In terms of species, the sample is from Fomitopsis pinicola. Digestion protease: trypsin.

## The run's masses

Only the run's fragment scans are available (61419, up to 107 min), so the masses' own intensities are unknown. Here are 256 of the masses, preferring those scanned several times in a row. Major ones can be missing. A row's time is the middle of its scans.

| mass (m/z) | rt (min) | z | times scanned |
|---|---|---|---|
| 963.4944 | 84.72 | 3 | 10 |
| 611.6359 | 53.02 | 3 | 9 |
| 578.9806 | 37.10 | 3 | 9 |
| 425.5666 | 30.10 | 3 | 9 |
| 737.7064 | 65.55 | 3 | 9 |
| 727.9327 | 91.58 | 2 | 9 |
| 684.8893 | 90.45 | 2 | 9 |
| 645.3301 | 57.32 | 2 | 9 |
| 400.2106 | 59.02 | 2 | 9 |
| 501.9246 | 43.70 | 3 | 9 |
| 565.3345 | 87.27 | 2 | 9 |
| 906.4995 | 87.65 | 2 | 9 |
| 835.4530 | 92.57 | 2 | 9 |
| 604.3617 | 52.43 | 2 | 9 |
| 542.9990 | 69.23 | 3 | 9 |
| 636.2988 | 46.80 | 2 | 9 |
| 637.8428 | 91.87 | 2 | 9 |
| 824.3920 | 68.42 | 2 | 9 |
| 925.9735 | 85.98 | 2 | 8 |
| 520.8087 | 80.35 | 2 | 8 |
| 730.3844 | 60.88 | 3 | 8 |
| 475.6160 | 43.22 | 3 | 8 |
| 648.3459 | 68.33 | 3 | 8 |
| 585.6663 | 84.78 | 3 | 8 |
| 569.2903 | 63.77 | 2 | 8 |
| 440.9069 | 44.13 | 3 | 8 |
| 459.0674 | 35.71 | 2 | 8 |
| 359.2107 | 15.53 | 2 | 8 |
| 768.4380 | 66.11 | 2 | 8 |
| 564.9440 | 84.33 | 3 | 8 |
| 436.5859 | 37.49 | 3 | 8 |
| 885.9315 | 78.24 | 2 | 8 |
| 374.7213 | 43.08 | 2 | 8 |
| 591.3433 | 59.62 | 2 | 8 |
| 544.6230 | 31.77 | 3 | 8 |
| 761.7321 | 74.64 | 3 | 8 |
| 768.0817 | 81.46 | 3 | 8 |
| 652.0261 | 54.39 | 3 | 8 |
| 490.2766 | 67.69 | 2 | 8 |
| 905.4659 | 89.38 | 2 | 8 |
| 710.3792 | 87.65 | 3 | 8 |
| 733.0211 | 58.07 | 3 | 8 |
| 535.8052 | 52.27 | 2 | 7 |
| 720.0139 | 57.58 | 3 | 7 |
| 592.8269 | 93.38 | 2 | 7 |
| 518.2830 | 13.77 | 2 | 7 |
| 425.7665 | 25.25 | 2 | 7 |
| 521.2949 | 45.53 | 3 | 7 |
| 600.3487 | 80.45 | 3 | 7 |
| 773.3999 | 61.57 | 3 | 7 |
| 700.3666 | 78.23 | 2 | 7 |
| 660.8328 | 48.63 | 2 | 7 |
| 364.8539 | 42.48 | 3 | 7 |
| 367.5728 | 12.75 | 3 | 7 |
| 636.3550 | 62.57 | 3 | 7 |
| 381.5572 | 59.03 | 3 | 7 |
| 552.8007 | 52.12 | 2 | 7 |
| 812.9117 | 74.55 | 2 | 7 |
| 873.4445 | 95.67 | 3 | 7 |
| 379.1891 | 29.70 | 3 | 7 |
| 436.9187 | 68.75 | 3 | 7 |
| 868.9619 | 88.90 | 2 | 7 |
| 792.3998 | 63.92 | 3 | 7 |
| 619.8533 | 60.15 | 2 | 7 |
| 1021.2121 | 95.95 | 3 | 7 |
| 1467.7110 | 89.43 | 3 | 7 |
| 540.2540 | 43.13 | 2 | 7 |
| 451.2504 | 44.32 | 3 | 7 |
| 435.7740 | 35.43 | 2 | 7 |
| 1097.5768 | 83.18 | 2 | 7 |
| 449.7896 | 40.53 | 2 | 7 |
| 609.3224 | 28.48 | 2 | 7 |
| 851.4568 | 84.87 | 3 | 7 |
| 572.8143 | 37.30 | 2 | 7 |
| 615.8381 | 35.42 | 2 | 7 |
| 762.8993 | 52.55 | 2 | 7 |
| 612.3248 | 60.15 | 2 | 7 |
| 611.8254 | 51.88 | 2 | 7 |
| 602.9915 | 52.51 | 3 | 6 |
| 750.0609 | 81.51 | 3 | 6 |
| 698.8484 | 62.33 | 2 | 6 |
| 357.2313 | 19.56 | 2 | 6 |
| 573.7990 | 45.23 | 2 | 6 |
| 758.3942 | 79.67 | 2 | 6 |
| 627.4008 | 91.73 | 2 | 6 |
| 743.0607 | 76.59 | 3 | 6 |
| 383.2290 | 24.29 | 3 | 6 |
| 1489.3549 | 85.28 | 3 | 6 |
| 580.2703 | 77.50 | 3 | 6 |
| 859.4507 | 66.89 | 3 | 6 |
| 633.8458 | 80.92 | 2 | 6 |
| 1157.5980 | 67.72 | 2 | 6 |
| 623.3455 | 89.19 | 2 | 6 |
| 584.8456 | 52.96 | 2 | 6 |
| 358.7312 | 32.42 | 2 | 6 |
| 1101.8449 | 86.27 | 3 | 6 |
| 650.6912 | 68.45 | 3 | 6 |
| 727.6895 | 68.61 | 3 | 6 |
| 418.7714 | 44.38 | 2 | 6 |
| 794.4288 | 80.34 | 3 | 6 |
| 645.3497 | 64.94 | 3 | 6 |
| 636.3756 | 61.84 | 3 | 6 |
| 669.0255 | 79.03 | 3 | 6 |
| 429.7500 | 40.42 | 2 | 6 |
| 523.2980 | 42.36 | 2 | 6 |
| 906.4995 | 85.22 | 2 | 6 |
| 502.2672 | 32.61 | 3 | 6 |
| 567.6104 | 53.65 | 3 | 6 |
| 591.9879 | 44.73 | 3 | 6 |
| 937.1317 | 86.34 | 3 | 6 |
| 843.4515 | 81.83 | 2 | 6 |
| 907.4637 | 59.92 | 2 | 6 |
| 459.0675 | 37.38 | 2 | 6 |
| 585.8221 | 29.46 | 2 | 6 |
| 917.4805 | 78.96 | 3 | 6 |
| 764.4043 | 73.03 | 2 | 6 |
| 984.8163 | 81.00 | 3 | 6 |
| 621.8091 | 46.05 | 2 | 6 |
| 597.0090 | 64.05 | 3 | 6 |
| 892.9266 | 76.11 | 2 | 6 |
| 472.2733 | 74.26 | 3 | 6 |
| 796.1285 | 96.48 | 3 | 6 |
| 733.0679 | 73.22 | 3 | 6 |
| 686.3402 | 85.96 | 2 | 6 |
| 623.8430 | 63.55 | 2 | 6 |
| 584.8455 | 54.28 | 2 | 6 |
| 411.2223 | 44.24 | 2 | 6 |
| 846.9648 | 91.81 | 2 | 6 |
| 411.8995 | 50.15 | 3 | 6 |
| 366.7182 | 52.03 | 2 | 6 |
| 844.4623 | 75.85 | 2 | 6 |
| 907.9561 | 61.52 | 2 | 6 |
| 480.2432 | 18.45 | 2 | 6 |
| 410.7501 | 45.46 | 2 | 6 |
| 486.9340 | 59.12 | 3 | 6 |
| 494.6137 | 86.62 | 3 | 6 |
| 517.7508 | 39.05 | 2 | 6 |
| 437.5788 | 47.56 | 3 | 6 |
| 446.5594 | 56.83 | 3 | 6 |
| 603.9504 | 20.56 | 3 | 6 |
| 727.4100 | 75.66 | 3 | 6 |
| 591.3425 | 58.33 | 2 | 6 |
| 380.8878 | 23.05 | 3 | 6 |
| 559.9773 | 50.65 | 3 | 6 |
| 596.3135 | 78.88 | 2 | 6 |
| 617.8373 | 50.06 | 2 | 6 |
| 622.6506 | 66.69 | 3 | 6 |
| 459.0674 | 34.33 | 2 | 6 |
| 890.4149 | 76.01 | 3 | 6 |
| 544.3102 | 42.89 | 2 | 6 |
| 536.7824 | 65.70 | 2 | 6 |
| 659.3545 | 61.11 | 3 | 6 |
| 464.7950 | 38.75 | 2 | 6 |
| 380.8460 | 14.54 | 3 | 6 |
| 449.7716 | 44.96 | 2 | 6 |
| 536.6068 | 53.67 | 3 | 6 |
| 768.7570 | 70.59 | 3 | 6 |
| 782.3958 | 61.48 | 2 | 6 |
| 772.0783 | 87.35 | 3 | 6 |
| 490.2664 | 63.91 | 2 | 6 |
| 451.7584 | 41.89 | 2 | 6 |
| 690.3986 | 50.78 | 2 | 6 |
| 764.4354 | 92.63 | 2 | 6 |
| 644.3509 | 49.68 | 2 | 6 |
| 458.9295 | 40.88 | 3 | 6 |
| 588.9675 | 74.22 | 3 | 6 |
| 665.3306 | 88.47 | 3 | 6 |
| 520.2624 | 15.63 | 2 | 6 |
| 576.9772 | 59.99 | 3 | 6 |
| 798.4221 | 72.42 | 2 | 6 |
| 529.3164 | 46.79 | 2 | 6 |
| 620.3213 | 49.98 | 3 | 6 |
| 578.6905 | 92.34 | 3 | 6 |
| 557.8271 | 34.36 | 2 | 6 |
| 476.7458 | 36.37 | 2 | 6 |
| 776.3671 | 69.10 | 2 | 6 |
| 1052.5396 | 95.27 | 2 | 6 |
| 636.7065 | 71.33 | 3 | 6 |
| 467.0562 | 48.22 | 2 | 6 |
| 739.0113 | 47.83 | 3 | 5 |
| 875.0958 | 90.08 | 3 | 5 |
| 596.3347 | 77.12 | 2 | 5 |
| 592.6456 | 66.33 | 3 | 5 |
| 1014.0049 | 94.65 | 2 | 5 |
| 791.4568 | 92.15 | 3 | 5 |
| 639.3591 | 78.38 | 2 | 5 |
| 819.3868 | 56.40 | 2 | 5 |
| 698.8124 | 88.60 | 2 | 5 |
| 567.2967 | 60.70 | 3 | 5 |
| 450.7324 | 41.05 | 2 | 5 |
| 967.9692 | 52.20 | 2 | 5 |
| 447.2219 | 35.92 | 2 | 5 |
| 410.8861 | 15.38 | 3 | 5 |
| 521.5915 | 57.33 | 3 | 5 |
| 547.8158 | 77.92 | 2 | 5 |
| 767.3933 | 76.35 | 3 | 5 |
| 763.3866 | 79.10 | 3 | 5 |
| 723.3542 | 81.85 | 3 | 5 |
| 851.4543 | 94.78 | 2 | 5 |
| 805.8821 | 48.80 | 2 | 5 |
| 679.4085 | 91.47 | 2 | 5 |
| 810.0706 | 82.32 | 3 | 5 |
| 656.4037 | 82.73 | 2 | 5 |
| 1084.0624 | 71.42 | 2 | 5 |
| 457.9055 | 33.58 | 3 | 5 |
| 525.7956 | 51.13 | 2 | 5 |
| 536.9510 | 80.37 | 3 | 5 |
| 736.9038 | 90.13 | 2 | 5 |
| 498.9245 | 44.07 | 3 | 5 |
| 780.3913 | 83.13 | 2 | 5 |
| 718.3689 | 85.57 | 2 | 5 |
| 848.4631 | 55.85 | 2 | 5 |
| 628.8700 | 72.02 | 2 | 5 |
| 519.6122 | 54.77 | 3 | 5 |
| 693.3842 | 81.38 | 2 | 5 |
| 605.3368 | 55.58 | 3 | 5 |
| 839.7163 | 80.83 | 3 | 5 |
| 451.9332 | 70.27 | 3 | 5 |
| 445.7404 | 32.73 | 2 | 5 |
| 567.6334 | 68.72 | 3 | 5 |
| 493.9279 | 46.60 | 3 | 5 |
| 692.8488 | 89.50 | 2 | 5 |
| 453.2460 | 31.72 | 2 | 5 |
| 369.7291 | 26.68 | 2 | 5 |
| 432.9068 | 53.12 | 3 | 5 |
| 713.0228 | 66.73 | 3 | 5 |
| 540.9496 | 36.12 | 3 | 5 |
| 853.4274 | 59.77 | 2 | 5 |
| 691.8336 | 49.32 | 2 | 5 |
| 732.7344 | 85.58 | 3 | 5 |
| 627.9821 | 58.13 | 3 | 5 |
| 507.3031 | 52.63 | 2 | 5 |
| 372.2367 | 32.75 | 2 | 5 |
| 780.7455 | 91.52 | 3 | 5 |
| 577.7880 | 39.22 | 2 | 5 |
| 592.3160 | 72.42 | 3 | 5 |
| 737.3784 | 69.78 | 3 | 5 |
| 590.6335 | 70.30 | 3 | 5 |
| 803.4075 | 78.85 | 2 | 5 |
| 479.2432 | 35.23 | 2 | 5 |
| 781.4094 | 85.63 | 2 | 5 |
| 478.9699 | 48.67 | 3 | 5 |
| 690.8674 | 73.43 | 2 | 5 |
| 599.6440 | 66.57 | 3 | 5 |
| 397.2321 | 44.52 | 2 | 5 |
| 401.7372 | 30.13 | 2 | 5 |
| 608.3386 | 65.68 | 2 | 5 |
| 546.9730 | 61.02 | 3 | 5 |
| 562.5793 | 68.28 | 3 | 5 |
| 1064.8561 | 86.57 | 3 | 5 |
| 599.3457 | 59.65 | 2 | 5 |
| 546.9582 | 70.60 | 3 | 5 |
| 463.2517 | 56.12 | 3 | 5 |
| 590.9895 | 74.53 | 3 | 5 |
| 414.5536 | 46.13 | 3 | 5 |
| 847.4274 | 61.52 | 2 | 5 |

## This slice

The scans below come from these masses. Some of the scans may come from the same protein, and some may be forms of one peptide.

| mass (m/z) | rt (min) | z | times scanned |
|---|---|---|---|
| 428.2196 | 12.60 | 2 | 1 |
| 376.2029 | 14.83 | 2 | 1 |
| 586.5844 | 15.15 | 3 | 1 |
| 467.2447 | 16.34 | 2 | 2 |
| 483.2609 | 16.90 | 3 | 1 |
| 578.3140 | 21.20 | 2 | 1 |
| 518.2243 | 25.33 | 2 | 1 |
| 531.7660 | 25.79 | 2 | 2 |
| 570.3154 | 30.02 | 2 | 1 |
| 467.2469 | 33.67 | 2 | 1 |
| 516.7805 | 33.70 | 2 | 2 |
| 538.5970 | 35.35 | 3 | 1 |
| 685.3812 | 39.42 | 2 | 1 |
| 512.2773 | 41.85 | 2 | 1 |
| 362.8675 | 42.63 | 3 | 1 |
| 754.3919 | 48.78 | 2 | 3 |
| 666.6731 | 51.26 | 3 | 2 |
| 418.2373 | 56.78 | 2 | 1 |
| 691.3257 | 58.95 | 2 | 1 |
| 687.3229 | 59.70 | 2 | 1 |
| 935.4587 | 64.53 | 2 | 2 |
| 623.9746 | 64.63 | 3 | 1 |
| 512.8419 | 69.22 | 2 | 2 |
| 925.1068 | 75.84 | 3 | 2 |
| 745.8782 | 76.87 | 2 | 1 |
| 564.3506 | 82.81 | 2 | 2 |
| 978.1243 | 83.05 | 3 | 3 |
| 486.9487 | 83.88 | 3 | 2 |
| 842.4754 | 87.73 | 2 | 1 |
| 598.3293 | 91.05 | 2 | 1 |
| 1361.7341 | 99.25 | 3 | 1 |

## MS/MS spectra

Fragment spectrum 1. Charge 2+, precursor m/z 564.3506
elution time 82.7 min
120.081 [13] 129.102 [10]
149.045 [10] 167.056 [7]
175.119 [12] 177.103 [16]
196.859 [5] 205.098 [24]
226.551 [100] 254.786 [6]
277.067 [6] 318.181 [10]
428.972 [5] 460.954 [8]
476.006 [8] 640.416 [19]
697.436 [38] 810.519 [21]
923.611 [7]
Suggested sequence: GFLLGPIIAAR
Confidence: high
Assigned peaks: imm(F) 120.081; y1 175.119; a2 177.103; b2 205.098; b3 318.181; y6 640.416; y7 697.436; y8 810.519; y9 923.611

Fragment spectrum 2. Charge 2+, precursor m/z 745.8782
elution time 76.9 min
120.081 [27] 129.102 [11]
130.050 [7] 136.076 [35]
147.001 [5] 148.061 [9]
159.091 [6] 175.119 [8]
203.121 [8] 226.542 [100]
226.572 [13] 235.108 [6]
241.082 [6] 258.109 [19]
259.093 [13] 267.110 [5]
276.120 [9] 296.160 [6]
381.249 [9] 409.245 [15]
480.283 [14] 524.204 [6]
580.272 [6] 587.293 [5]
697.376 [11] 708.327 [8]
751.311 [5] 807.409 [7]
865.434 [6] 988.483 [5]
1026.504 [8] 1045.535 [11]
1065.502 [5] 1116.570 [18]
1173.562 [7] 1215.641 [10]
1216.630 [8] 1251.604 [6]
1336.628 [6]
Suggested sequence: [Gln->pyro-Glu]-QAIIAIEHEGAVQE
Confidence: high
Assigned peaks: y1-H2O 130.050; y1 148.061; y2-H2O 258.109; y2-NH3 259.093; y2 276.120; b3 296.160; a4 381.249; b4 409.245; b5 480.283; b10 1045.535; b11 1116.570; b12 1215.641

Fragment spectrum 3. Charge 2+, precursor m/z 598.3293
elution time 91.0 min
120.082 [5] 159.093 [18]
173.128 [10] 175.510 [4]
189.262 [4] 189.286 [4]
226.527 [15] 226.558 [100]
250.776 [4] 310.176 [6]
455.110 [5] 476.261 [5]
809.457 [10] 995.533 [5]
Suggested sequence: LSWSIWLYK
Confidence: fairly high
Assigned peaks: imm(W) 159.093; a2 173.128; y2 310.176; y6 809.457; y7 995.533

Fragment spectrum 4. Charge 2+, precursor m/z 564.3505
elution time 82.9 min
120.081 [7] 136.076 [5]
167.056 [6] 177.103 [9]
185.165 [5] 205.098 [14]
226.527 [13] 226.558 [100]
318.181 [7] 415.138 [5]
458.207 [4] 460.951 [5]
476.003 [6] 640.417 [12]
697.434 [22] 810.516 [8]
Same precursor as scan 1 and at about the same time. The peaks in common include that scan's b2, b3, y6, y7 and y8.
Suggested sequence: GFLLGPIIAAR
Confidence: fairly high
Assigned peaks: imm(F) 120.081; a2 177.103; b2 205.098; b3 318.181; y6 640.417; y7 697.434; y8 810.516

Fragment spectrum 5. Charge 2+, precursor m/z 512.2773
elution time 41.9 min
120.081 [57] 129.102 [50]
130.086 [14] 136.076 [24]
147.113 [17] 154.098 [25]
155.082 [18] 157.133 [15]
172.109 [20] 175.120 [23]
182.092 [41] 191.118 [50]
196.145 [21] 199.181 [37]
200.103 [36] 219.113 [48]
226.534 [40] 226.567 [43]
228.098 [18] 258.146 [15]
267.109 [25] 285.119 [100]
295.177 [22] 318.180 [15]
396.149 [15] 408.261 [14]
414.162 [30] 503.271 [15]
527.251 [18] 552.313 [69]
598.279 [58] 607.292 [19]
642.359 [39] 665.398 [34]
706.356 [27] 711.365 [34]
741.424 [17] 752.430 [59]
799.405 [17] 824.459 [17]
Suggested sequence: QAIIAIEHE
Confidence: high
Assigned peaks: a2 172.109; b2-H2O 182.092; b2 200.103; y2-H2O 267.109; y2 285.119; b3-H2O 295.177; y3-H2O 396.149; b4-H2O 408.261; y3 414.162; precursor-H2O++ 503.271; y4 527.251; y5 598.279; y6 711.365; y7 824.459

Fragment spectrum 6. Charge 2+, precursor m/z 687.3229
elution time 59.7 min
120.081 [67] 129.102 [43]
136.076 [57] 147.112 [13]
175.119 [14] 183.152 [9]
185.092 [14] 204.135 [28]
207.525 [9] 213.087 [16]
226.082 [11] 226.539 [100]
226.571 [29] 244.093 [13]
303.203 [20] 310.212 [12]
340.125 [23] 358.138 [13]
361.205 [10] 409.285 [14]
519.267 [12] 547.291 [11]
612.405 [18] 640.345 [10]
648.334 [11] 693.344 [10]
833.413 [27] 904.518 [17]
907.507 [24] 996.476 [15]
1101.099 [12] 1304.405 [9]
Suggested sequence: ETFYGQTWDVK
Confidence: high
Assigned peaks: imm(F) 120.081; y1-H2O 129.102; imm(Y) 136.076; y1 147.112; b2-H2O 213.087; y3 361.205; y4 547.291; y5 648.334; y7 833.413; y8 996.476

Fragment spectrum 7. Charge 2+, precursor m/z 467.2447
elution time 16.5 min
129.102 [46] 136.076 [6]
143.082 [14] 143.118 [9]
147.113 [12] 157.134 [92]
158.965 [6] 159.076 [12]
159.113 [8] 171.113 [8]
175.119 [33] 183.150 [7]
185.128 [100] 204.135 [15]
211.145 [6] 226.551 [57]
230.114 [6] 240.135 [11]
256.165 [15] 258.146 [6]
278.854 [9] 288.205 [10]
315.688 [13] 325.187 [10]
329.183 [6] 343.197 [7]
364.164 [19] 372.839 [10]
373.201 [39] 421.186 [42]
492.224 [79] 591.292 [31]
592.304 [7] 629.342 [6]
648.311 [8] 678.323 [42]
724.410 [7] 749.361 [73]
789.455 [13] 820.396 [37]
Suggested sequence: LAASVAGC[Carbamidomethyl]GK
Confidence: high
Assigned peaks: y1-H2O 129.102; int(AA) 143.082; int(VA-CO) 143.118; y1 147.113; a2 157.134; int(AS) 159.076; int(VA) 171.113; b2 185.128; y2 204.135; int(AAS) 230.114; int(ASV-H2O) 240.135; b3 256.165; int(ASV) 258.146; b4-H2O 325.187; int(AASV) 329.183; b4 343.197; y3 364.164; y4 421.186; y5 492.224; y6 591.292; y7 678.323; y8 749.361; y9 820.396

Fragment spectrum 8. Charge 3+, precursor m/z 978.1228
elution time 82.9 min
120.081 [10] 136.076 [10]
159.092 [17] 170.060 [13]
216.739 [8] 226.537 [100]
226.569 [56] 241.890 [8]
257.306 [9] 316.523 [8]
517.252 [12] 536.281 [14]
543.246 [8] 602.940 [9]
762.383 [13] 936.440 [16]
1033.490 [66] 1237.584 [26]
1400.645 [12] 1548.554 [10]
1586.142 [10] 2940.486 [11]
Suggested sequence: WPNTAYAIHDYSLYGFPSSPEPYTR
Confidence: fairly high
Assigned peaks: imm(F) 120.081; imm(Y) 136.076; imm(W) 159.092; y9++ 517.252; y4 536.281; y6 762.383; y8 936.440; y9 1033.490; y11 1237.584; y12 1400.645

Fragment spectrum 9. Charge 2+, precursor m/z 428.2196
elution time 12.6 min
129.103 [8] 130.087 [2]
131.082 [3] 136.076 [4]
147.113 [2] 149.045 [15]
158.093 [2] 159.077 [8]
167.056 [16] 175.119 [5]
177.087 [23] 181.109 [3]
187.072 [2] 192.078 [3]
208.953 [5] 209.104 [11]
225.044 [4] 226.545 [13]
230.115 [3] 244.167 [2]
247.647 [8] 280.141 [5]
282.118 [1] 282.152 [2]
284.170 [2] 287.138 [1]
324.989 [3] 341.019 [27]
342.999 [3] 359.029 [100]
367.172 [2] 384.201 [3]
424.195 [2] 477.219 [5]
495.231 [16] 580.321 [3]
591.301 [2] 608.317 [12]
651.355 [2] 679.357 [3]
Suggested sequence: AHASQLASA
Confidence: high
Assigned peaks: y2-H2O 159.077; y2 177.087; a2 181.109; b2 209.104; y3-H2O 230.115; b3 280.141; int(ASQ) 287.138; b4 367.172; int(HASQ) 424.195; b5-H2O 477.219; b5 495.231; a6 580.321; b6 608.317; a7 651.355; b7 679.357

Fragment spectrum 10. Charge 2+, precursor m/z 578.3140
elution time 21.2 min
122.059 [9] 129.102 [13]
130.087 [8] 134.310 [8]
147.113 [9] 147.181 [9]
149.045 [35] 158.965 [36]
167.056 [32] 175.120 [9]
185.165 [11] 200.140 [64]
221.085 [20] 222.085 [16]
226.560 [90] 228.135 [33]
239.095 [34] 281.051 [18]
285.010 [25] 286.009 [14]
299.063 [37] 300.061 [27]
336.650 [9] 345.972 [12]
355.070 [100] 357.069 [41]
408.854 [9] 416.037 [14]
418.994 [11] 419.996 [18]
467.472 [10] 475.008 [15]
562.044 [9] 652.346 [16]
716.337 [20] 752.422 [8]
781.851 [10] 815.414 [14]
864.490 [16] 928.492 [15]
Suggested sequence: NILVGEHM[Oxidation]VK
Confidence: fairly high
Assigned peaks: y1-H2O 129.102; y1-NH3 130.087; y1 147.113; a2 200.140; b2 228.135; y6 716.337; y7 815.414; y8-CH4SO 864.490; y8 928.492

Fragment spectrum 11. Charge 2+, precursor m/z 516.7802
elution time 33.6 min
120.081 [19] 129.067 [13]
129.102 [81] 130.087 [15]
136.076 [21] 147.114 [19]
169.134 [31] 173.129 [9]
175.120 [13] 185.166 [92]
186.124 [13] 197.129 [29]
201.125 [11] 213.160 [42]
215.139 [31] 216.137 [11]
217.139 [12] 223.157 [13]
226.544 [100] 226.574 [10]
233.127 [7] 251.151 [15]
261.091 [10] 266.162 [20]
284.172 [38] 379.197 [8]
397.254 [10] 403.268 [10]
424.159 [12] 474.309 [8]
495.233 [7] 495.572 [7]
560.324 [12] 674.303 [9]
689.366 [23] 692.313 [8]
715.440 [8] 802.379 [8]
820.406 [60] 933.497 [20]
Suggested sequence: VLMEYIHK
Confidence: high
Assigned peaks: y1-H2O 129.102; y1-NH3 130.087; imm(Y) 136.076; y1 147.114; a2 185.166; b2 213.160; int(IH-CO) 223.157; int(IH) 251.151; int(ME) 261.091; y2-H2O 266.162; y2 284.172; y3 397.254; int(MEY) 424.159; y4 560.324; y5 689.366; y6-H2O 802.379; y6 820.406; y7 933.497

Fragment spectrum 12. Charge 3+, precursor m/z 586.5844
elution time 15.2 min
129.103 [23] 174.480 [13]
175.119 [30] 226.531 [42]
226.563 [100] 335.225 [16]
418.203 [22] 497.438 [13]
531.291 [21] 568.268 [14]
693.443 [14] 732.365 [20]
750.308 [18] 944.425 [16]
Suggested sequence: REYEGDEM[Oxidation]NSINER
Confidence: fairly high
Assigned peaks: y1 175.119; y3 418.203; y4 531.291; y6 732.365; b6 750.308

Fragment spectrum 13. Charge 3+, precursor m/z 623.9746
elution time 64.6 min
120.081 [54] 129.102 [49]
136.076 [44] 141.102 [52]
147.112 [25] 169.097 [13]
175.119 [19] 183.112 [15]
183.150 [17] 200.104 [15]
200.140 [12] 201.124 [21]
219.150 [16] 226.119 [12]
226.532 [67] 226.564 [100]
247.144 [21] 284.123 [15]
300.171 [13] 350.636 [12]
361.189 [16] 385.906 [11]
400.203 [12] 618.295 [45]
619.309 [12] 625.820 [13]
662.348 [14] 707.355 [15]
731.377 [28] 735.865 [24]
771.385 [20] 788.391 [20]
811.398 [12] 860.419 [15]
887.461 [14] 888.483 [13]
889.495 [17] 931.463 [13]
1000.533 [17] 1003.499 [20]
Suggested sequence: IWLDPGEQAEIGNANSR
Confidence: fairly high
Assigned peaks: y1 175.119; b2 300.171; y6 618.295; y7 731.377; b7 811.398; y8 860.419; y9 931.463

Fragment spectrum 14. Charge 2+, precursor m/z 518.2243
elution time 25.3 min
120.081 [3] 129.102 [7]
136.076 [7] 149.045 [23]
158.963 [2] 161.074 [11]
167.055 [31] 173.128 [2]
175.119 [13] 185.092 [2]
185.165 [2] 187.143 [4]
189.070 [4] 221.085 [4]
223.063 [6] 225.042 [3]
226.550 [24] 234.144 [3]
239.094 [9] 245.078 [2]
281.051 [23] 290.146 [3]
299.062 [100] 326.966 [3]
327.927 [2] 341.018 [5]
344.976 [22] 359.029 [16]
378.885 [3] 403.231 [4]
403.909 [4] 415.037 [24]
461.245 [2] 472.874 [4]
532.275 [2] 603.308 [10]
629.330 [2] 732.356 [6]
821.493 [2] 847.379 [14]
Suggested sequence: GMDEAELDR
Confidence: high
Assigned peaks: a2 161.074; y1 175.119; b2 189.070; y2 290.146; y3 403.231; y4 532.275; y5 603.308; y6 732.356; y7 847.379

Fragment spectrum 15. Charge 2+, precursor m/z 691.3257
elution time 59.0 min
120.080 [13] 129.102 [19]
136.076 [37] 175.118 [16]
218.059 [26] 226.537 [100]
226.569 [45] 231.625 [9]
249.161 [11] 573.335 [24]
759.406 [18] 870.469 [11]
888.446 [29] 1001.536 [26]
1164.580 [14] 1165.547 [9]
Suggested sequence: GC[Carbamidomethyl]YLEADAVLDR
Confidence: high
Assigned peaks: imm(Y) 136.076; y1 175.118; b2 218.059; y5 573.335; y7 759.406; y8 888.446; y9 1001.536; y10 1164.580

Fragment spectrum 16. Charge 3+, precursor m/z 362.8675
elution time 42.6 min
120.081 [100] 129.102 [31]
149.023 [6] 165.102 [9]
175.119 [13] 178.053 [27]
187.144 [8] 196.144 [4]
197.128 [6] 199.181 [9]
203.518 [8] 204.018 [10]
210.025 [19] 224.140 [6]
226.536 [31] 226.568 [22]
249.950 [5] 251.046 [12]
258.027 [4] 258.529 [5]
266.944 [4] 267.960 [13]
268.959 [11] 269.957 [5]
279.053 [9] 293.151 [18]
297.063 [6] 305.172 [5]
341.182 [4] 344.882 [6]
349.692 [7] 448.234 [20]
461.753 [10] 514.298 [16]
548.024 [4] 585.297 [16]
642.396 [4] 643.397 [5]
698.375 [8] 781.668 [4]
Suggested sequence: FQILHC[Carbamidomethyl]LR
Confidence: high
Assigned peaks: imm(F) 120.081; y1 175.119; y4++ 293.151; y5-NH3++ 341.182; y5++ 349.692; y3 448.234; y7-NH3++ 461.753; y4 585.297; y5 698.375

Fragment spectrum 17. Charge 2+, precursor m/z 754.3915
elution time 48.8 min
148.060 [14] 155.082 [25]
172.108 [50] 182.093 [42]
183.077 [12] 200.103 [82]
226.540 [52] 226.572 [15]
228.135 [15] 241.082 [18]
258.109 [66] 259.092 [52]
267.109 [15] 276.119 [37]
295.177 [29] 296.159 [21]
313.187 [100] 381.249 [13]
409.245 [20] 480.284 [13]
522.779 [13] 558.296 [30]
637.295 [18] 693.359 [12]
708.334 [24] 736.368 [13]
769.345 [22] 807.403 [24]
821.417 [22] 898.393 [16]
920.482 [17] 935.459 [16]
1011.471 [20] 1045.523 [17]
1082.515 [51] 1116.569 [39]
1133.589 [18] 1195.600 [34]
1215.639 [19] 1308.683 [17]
Against scan 2, the neutral mass is about 17.03 Da heavier. The peaks in common include that scan's y1 and y2. Moved by the same mass: that scan's b3 to 313.187, b11 to 1133.589.
Suggested sequence: QAIIAIEHEGAVQE
Confidence: high
Assigned peaks: y1 148.060; a2 172.108; b2-H2O 182.093; b2-NH3 183.077; b2 200.103; int(VQ) 228.135; y2-H2O 258.109; y2-NH3 259.092; int(EH) 267.109; y2 276.119; b3-H2O 295.177; b3-NH3 296.159; b3 313.187; b4-NH3 409.245; b5-NH3 480.284; b10-H2O++ 522.779; b11-H2O++ 558.296; y7 769.345; y8 898.393; y9 1011.471; b10-NH3 1045.523; y10 1082.515; b11-NH3 1116.569; b11 1133.589; y11 1195.600; b12-NH3 1215.639; y12 1308.683

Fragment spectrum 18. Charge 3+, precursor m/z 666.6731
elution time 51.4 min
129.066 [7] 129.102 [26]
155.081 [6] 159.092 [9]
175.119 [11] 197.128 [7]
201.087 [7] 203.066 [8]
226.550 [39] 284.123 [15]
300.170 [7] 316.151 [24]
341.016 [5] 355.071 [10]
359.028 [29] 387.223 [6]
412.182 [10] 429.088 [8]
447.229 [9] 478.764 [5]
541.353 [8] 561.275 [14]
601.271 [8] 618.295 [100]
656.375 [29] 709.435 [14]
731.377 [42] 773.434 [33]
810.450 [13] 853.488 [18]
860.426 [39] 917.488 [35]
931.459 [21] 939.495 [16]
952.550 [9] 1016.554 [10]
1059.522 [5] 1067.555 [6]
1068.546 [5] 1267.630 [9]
Against scan 13, the neutral mass is about 128.10 Da heavier. The peaks in common include that scan's y1, y6, y7, y8 and y9. Moved by the same mass: scan 13's b7 to 939.495 (b8 here).
Suggested sequence: KIWLDPGEQAEIGNANSR
Confidence: high
Assigned peaks: int(PG) 155.081; imm(W) 159.092; y1 175.119; int(AE) 201.087; int(PGE) 284.123; int(IW) 300.170; int(PGEQ) 412.182; y4 447.229; b4 541.353; y5 561.275; y6-NH3 601.271; y6 618.295; b5 656.375; y7 731.377; b7 810.450; y8 860.426; y9 931.459; b8 939.495; y10 1059.522; b9 1067.555; b11 1267.630
Likely interfering peptide: SDIVGSPVAAM[Oxidation]LR (2+), giving b2 203.066; b3 316.151; y7 773.434; y9 917.488; y10 1016.554

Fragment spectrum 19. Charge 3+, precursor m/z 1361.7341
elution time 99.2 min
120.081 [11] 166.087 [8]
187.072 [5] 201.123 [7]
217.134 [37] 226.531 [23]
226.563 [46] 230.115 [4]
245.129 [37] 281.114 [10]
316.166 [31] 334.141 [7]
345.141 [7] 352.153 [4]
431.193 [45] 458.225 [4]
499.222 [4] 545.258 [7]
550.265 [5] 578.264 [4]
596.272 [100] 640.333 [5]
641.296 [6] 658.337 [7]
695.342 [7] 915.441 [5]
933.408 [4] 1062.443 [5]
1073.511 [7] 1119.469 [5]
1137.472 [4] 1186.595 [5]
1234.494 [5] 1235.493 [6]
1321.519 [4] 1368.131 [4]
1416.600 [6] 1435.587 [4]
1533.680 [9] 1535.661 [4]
Suggested sequence: not identified

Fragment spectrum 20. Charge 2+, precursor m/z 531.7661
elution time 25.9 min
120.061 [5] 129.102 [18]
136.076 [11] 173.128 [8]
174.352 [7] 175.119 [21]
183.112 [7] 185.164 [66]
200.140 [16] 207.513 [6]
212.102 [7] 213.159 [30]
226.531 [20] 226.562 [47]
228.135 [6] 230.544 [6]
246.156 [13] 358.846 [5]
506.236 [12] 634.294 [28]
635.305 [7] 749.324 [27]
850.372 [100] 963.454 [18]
Suggested sequence: VLTDQMEAR
Confidence: high
Assigned peaks: y1 175.119; a2 185.164; b2 213.159; y2 246.156; y4 506.236; y5 634.294; y6 749.324; y7 850.372; y8 963.454

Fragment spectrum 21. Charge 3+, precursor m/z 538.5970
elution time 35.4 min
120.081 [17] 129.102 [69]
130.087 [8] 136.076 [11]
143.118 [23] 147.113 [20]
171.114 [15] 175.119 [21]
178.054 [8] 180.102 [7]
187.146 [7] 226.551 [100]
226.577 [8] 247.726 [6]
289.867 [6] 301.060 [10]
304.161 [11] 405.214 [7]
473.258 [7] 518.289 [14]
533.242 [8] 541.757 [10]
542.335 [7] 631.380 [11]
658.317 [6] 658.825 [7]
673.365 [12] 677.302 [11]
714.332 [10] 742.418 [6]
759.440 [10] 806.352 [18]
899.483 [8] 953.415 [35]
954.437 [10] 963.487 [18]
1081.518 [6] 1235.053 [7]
Suggested sequence: VAQSFKFENC[Carbamidomethyl]VER
Confidence: high
Assigned peaks: imm(F) 120.081; a2 143.118; b2 171.114; y1 175.119; y2 304.161; int(KFE) 405.214; y10++ 658.317; y5 677.302; y6 806.352; y7 953.415; y8 1081.518

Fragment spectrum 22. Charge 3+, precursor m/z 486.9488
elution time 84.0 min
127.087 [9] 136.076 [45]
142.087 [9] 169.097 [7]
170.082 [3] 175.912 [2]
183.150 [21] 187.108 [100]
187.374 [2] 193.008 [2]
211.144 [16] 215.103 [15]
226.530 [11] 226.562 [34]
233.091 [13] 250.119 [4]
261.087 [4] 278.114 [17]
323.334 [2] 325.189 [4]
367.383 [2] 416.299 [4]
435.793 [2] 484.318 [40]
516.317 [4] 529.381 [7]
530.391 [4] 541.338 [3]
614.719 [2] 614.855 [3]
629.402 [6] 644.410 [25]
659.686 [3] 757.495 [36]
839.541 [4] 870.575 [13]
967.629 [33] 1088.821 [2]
Suggested sequence: DVYNPLLDLIRK
Confidence: high
Assigned peaks: imm(Y) 136.076; int(PL-CO) 183.150; a2 187.108; int(PL) 211.144; b2 215.103; int(YN-CO) 250.119; int(YN) 278.114; int(NPL) 325.189; y3 416.299; y7++ 435.793; y8++ 484.318; y4 529.381; y9++ 541.338; y5 644.410; y6 757.495; y7 870.575; y8 967.629

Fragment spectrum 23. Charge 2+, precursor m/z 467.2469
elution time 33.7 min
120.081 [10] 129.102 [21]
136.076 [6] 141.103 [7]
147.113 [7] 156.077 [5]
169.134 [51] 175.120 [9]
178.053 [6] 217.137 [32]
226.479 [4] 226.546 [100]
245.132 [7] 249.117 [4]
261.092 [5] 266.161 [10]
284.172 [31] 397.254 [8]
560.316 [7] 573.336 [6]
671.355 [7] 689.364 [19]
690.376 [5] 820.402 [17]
Compared with scan 11, the neutral mass is about 99.07 Da lighter. Recurring here: that scan's y1, y2, y3, y4, y5 and y6.
Suggested sequence: LMEYIHK
Confidence: high
Assigned peaks: y1-H2O 129.102; imm(Y) 136.076; y1 147.113; a2 217.137; b2 245.132; y2-H2O 266.161; y2 284.172; y3 397.254; y4 560.316; y5-H2O 671.355; y5 689.364; y6 820.402

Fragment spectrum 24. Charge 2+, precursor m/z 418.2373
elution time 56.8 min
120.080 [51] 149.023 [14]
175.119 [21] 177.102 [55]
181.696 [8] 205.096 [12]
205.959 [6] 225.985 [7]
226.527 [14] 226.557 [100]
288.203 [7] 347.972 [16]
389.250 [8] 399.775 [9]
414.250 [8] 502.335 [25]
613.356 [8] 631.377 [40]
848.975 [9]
Suggested sequence: GFELTLR
Confidence: high
Assigned peaks: imm(F) 120.080; y1 175.119; a2 177.102; b2 205.096; y2 288.203; y3 389.250; y4 502.335; y5 631.377

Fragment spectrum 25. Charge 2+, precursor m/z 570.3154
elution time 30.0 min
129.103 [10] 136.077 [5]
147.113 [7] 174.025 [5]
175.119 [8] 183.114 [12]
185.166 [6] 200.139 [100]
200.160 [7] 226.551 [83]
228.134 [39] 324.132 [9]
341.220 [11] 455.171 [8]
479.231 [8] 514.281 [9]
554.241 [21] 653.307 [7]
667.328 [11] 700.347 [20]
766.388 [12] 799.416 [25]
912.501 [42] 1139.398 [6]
Relative to scan 10, this peptide measures about 16.00 Da lighter. The peaks in common include that scan's b2 and y1. Shifted by that mass: scan 10's y6 to 700.347, y7 to 799.416, y8 to 912.501.
Suggested sequence: NILVGEHMVK
Confidence: high
Assigned peaks: y1-H2O 129.103; y1 147.113; a2 200.139; b2 228.134; int(GEH) 324.132; b3 341.220; int(GEHM) 455.171; y4 514.281; y6 700.347; y7 799.416; y8 912.501

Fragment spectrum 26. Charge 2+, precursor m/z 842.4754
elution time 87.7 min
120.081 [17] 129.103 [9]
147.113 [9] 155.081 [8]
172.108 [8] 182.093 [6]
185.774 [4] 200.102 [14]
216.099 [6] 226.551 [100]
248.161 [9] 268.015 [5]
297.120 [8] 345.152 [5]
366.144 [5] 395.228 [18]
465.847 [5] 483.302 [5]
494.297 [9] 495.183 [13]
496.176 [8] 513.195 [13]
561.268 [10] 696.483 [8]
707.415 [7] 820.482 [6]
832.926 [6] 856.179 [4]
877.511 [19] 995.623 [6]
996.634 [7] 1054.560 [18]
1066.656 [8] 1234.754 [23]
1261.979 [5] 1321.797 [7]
Suggested sequence: NTFSPAAGELPVVLLR
Confidence: fairly high
Assigned peaks: imm(F) 120.081; b2 216.099; b3-H2O 345.152; y6 696.483; y9 995.623; y9 isotope 996.634; y10 1066.656; y12 1234.754; y13 1321.797

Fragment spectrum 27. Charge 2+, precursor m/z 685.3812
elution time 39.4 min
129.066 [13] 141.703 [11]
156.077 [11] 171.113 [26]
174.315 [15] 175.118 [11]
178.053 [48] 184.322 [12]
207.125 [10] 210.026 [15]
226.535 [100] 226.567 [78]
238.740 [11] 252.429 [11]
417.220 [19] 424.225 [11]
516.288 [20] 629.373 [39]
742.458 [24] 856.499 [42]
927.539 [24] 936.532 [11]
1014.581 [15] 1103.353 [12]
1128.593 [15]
Suggested sequence: LGANSANIIVQNR
Confidence: high
Assigned peaks: int(GA) 129.066; b2 171.113; y1 175.118; y3 417.220; y4 516.288; y5 629.373; y6 742.458; y7 856.499; y8 927.539; y9 1014.581

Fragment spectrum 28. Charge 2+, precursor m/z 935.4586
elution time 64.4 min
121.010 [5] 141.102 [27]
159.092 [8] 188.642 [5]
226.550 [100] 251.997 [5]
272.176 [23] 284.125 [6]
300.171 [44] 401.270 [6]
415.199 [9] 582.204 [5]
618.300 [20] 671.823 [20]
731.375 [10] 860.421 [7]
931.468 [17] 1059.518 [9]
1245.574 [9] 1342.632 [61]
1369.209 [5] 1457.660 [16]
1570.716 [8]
Same neutral mass as scan 13, at another charge and at about the same time. Shared peaks include scan 13's b2, y6, y7, y8 and y9.
Suggested sequence: IWLDPGEQAEIGNANSR
Confidence: high
Assigned peaks: imm(W) 159.092; a2 272.176; int(PGE) 284.125; b2 300.171; int(WLD) 415.199; y6 618.300; y13++ 671.823; y7 731.375; y8 860.421; y9 931.468; y10 1059.518; y12 1245.574; y13 1342.632; y14 1457.660; y15 1570.716

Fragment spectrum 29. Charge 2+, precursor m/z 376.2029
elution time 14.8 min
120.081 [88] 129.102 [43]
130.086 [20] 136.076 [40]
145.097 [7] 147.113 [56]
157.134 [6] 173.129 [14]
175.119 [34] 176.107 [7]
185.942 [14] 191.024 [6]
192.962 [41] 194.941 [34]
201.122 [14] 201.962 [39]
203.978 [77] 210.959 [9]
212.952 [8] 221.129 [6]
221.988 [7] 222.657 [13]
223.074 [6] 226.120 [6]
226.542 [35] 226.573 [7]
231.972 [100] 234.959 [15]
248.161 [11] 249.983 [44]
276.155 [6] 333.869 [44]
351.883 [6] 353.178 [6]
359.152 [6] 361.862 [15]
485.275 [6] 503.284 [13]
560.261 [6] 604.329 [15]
Suggested sequence: no peptide assigned

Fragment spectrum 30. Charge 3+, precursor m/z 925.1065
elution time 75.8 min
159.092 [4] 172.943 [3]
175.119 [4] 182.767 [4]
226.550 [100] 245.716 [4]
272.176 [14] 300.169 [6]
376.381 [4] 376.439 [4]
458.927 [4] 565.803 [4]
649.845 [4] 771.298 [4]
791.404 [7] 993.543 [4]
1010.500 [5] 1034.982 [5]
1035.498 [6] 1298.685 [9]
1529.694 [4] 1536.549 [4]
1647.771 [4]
Suggested sequence: WIAGYNPM[Oxidation]NEPADPAHSGLVALYDR
Confidence: fairly high
Assigned peaks: imm(W) 159.092; y1 175.119; a2 272.176; b2 300.169; y10++ 565.803; y12++ 649.845; y15++ 791.404; y9 993.543; y19++ 1034.982; y12 1298.685

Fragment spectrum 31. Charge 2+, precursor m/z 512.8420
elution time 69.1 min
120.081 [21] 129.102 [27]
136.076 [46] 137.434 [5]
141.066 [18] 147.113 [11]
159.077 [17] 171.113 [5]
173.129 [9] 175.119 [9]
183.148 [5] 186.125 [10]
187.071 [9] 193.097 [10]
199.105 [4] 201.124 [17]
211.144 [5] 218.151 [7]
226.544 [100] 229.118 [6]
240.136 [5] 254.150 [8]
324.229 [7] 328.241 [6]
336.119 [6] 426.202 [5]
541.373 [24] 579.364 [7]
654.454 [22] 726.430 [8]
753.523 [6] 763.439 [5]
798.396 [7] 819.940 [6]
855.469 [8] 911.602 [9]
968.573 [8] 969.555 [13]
Suggested sequence: LGTVLPILAK
Confidence: high
Assigned peaks: y1-H2O 129.102; y1 147.113; b2 171.113; y2-NH3 201.124; y2 218.151; b3-H2O 254.150; int(LPI) 324.229; y5 541.373; y6 654.454; y7 753.523; y9 911.602

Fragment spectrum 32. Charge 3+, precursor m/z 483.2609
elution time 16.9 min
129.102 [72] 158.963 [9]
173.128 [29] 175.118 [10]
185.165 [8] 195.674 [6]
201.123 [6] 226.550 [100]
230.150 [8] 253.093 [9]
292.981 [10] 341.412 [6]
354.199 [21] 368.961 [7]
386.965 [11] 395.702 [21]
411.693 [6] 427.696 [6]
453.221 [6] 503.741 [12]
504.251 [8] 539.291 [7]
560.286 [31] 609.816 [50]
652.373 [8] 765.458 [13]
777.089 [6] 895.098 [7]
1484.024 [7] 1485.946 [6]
Suggested sequence: TKVLTDQMEARR
Confidence: high
Assigned peaks: y1 175.118; b2 230.150; y6++ 395.702; y7++ 453.221; y8++ 503.741; y9++ 560.286; y10++ 609.816

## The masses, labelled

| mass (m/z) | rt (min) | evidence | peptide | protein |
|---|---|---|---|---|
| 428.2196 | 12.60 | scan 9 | AHASQLASA | Glycoside hydrolase family 5 domain-containing protein (S8ECE4) |
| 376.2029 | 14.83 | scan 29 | unassigned | - |
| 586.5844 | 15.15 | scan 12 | REYEGDEM[Oxidation]NSINER | Glycoside hydrolase family 5 domain-containing protein (S8ECE4) |
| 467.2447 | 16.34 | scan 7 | LAASVAGC[Carbamidomethyl]GK | Ribosomal protein L19 (S8F8X1) |
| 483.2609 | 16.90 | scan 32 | TKVLTDQMEARR | Ribosomal protein L19 (S8F8X1) |
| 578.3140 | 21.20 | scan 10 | NILVGEHM[Oxidation]VK | Glycoside hydrolase family 5 domain-containing protein (S8ECE4) |
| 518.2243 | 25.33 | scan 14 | GMDEAELDR | Glycoside hydrolase family 5 domain-containing protein (S8ECE4) |
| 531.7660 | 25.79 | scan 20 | VLTDQMEAR | Ribosomal protein L19 (S8F8X1) |
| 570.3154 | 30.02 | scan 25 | NILVGEHMVK | Glycoside hydrolase family 5 domain-containing protein (S8ECE4) |
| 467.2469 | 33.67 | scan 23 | LMEYIHK | Ribosomal protein L19 (S8F8X1) |
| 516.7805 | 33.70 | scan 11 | VLMEYIHK | Ribosomal protein L19 (S8F8X1) |
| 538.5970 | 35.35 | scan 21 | VAQSFKFENC[Carbamidomethyl]VER | Glycoside hydrolase family 5 domain-containing protein (S8ECE4) |
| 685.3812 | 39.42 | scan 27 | LGANSANIIVQNR | PSD2 |
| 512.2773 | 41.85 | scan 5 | QAIIAIEHE | Ribosomal protein L19 (S8F8X1) |
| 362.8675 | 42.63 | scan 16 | FQILHC[Carbamidomethyl]LR | Clavaminate synthase-like protein (S8FL01) |
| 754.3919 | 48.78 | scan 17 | QAIIAIEHEGAVQE | Ribosomal protein L19 (S8F8X1) |
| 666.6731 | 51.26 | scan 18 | KIWLDPGEQAEIGNANSR | Ribosomal protein L19 (S8F8X1) |
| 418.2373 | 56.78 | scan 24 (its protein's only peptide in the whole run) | GFELTLR | Arrestin C-terminal-like domain-containing protein (S8E0E3) (rests on one peptide) |
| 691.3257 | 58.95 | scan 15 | GC[Carbamidomethyl]YLEADAVLDR | Clavaminate synthase-like protein (S8FL01) |
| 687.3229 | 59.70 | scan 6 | ETFYGQTWDVK | Clavaminate synthase-like protein (S8FL01) |
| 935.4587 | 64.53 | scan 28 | IWLDPGEQAEIGNANSR | Ribosomal protein L19 (S8F8X1) |
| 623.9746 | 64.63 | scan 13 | IWLDPGEQAEIGNANSR | Ribosomal protein L19 (S8F8X1) |
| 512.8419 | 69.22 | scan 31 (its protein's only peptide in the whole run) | LGTVLPILAK | HTH APSES-type domain-containing protein (S8DPA4) (rests on one peptide) |
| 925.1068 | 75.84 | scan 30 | WIAGYNPM[Oxidation]NEPADPAHSGLVALYDR | Glycoside hydrolase family 5 domain-containing protein (S8ECE4) |
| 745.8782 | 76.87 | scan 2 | [Gln->pyro-Glu]-QAIIAIEHEGAVQE | Ribosomal protein L19 (S8F8X1) |
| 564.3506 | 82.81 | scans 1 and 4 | GFLLGPIIAAR | adenine phosphoribosyltransferase (S8F0M8) |
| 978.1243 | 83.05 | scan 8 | WPNTAYAIHDYSLYGFPSSPEPYTR | Glycoside hydrolase family 5 domain-containing protein (S8ECE4) |
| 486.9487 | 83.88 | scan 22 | DVYNPLLDLIRK | Glycoside hydrolase family 5 domain-containing protein (S8ECE4) |
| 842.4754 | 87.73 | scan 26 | NTFSPAAGELPVVLLR | PSD2 |
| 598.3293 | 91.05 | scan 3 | LSWSIWLYK | Glycoside hydrolase family 5 domain-containing protein (S8ECE4) |
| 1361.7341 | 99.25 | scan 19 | unassigned | - |

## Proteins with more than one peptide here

- Scans 2, 5, 7, 11, 13, 17, 18, 20, 23, 28 and 32: 9 peptides of Ribosomal protein L19 (FOMPIDRAFT_1024798, S8F8X1, Fomitopsis schrenkii). These scans cover residues 10-19, 21-38, 137-144, 152-163 and 182-195 of its 195 residues.
- Scans 3, 8, 9, 10, 12, 14, 21, 22, 25 and 30: 9 peptides of Glycoside hydrolase family 5 domain-containing protein (FOMPIDRAFT_139258, S8ECE4, Fomitopsis schrenkii). These scans cover residues 183-207, 243-267, 305-318, 335-343, 387-398, 426-435, 443-464 and 473-481 of its 481 residues.
- Scans 6, 15 and 16: 3 peptides of Clavaminate synthase-like protein (FOMPIDRAFT_1023045, S8FL01, Fomitopsis schrenkii). These scans cover residues 196-206, 236-243 and 394-405 of its 416 residues.
- Scans 26 and 27: 2 peptides of Phosphatidylserine decarboxylase proenzyme 2 (PSD2, S8F3S4, Fomitopsis schrenkii). These scans cover residues 35-50 and 847-859 of its 1162 residues.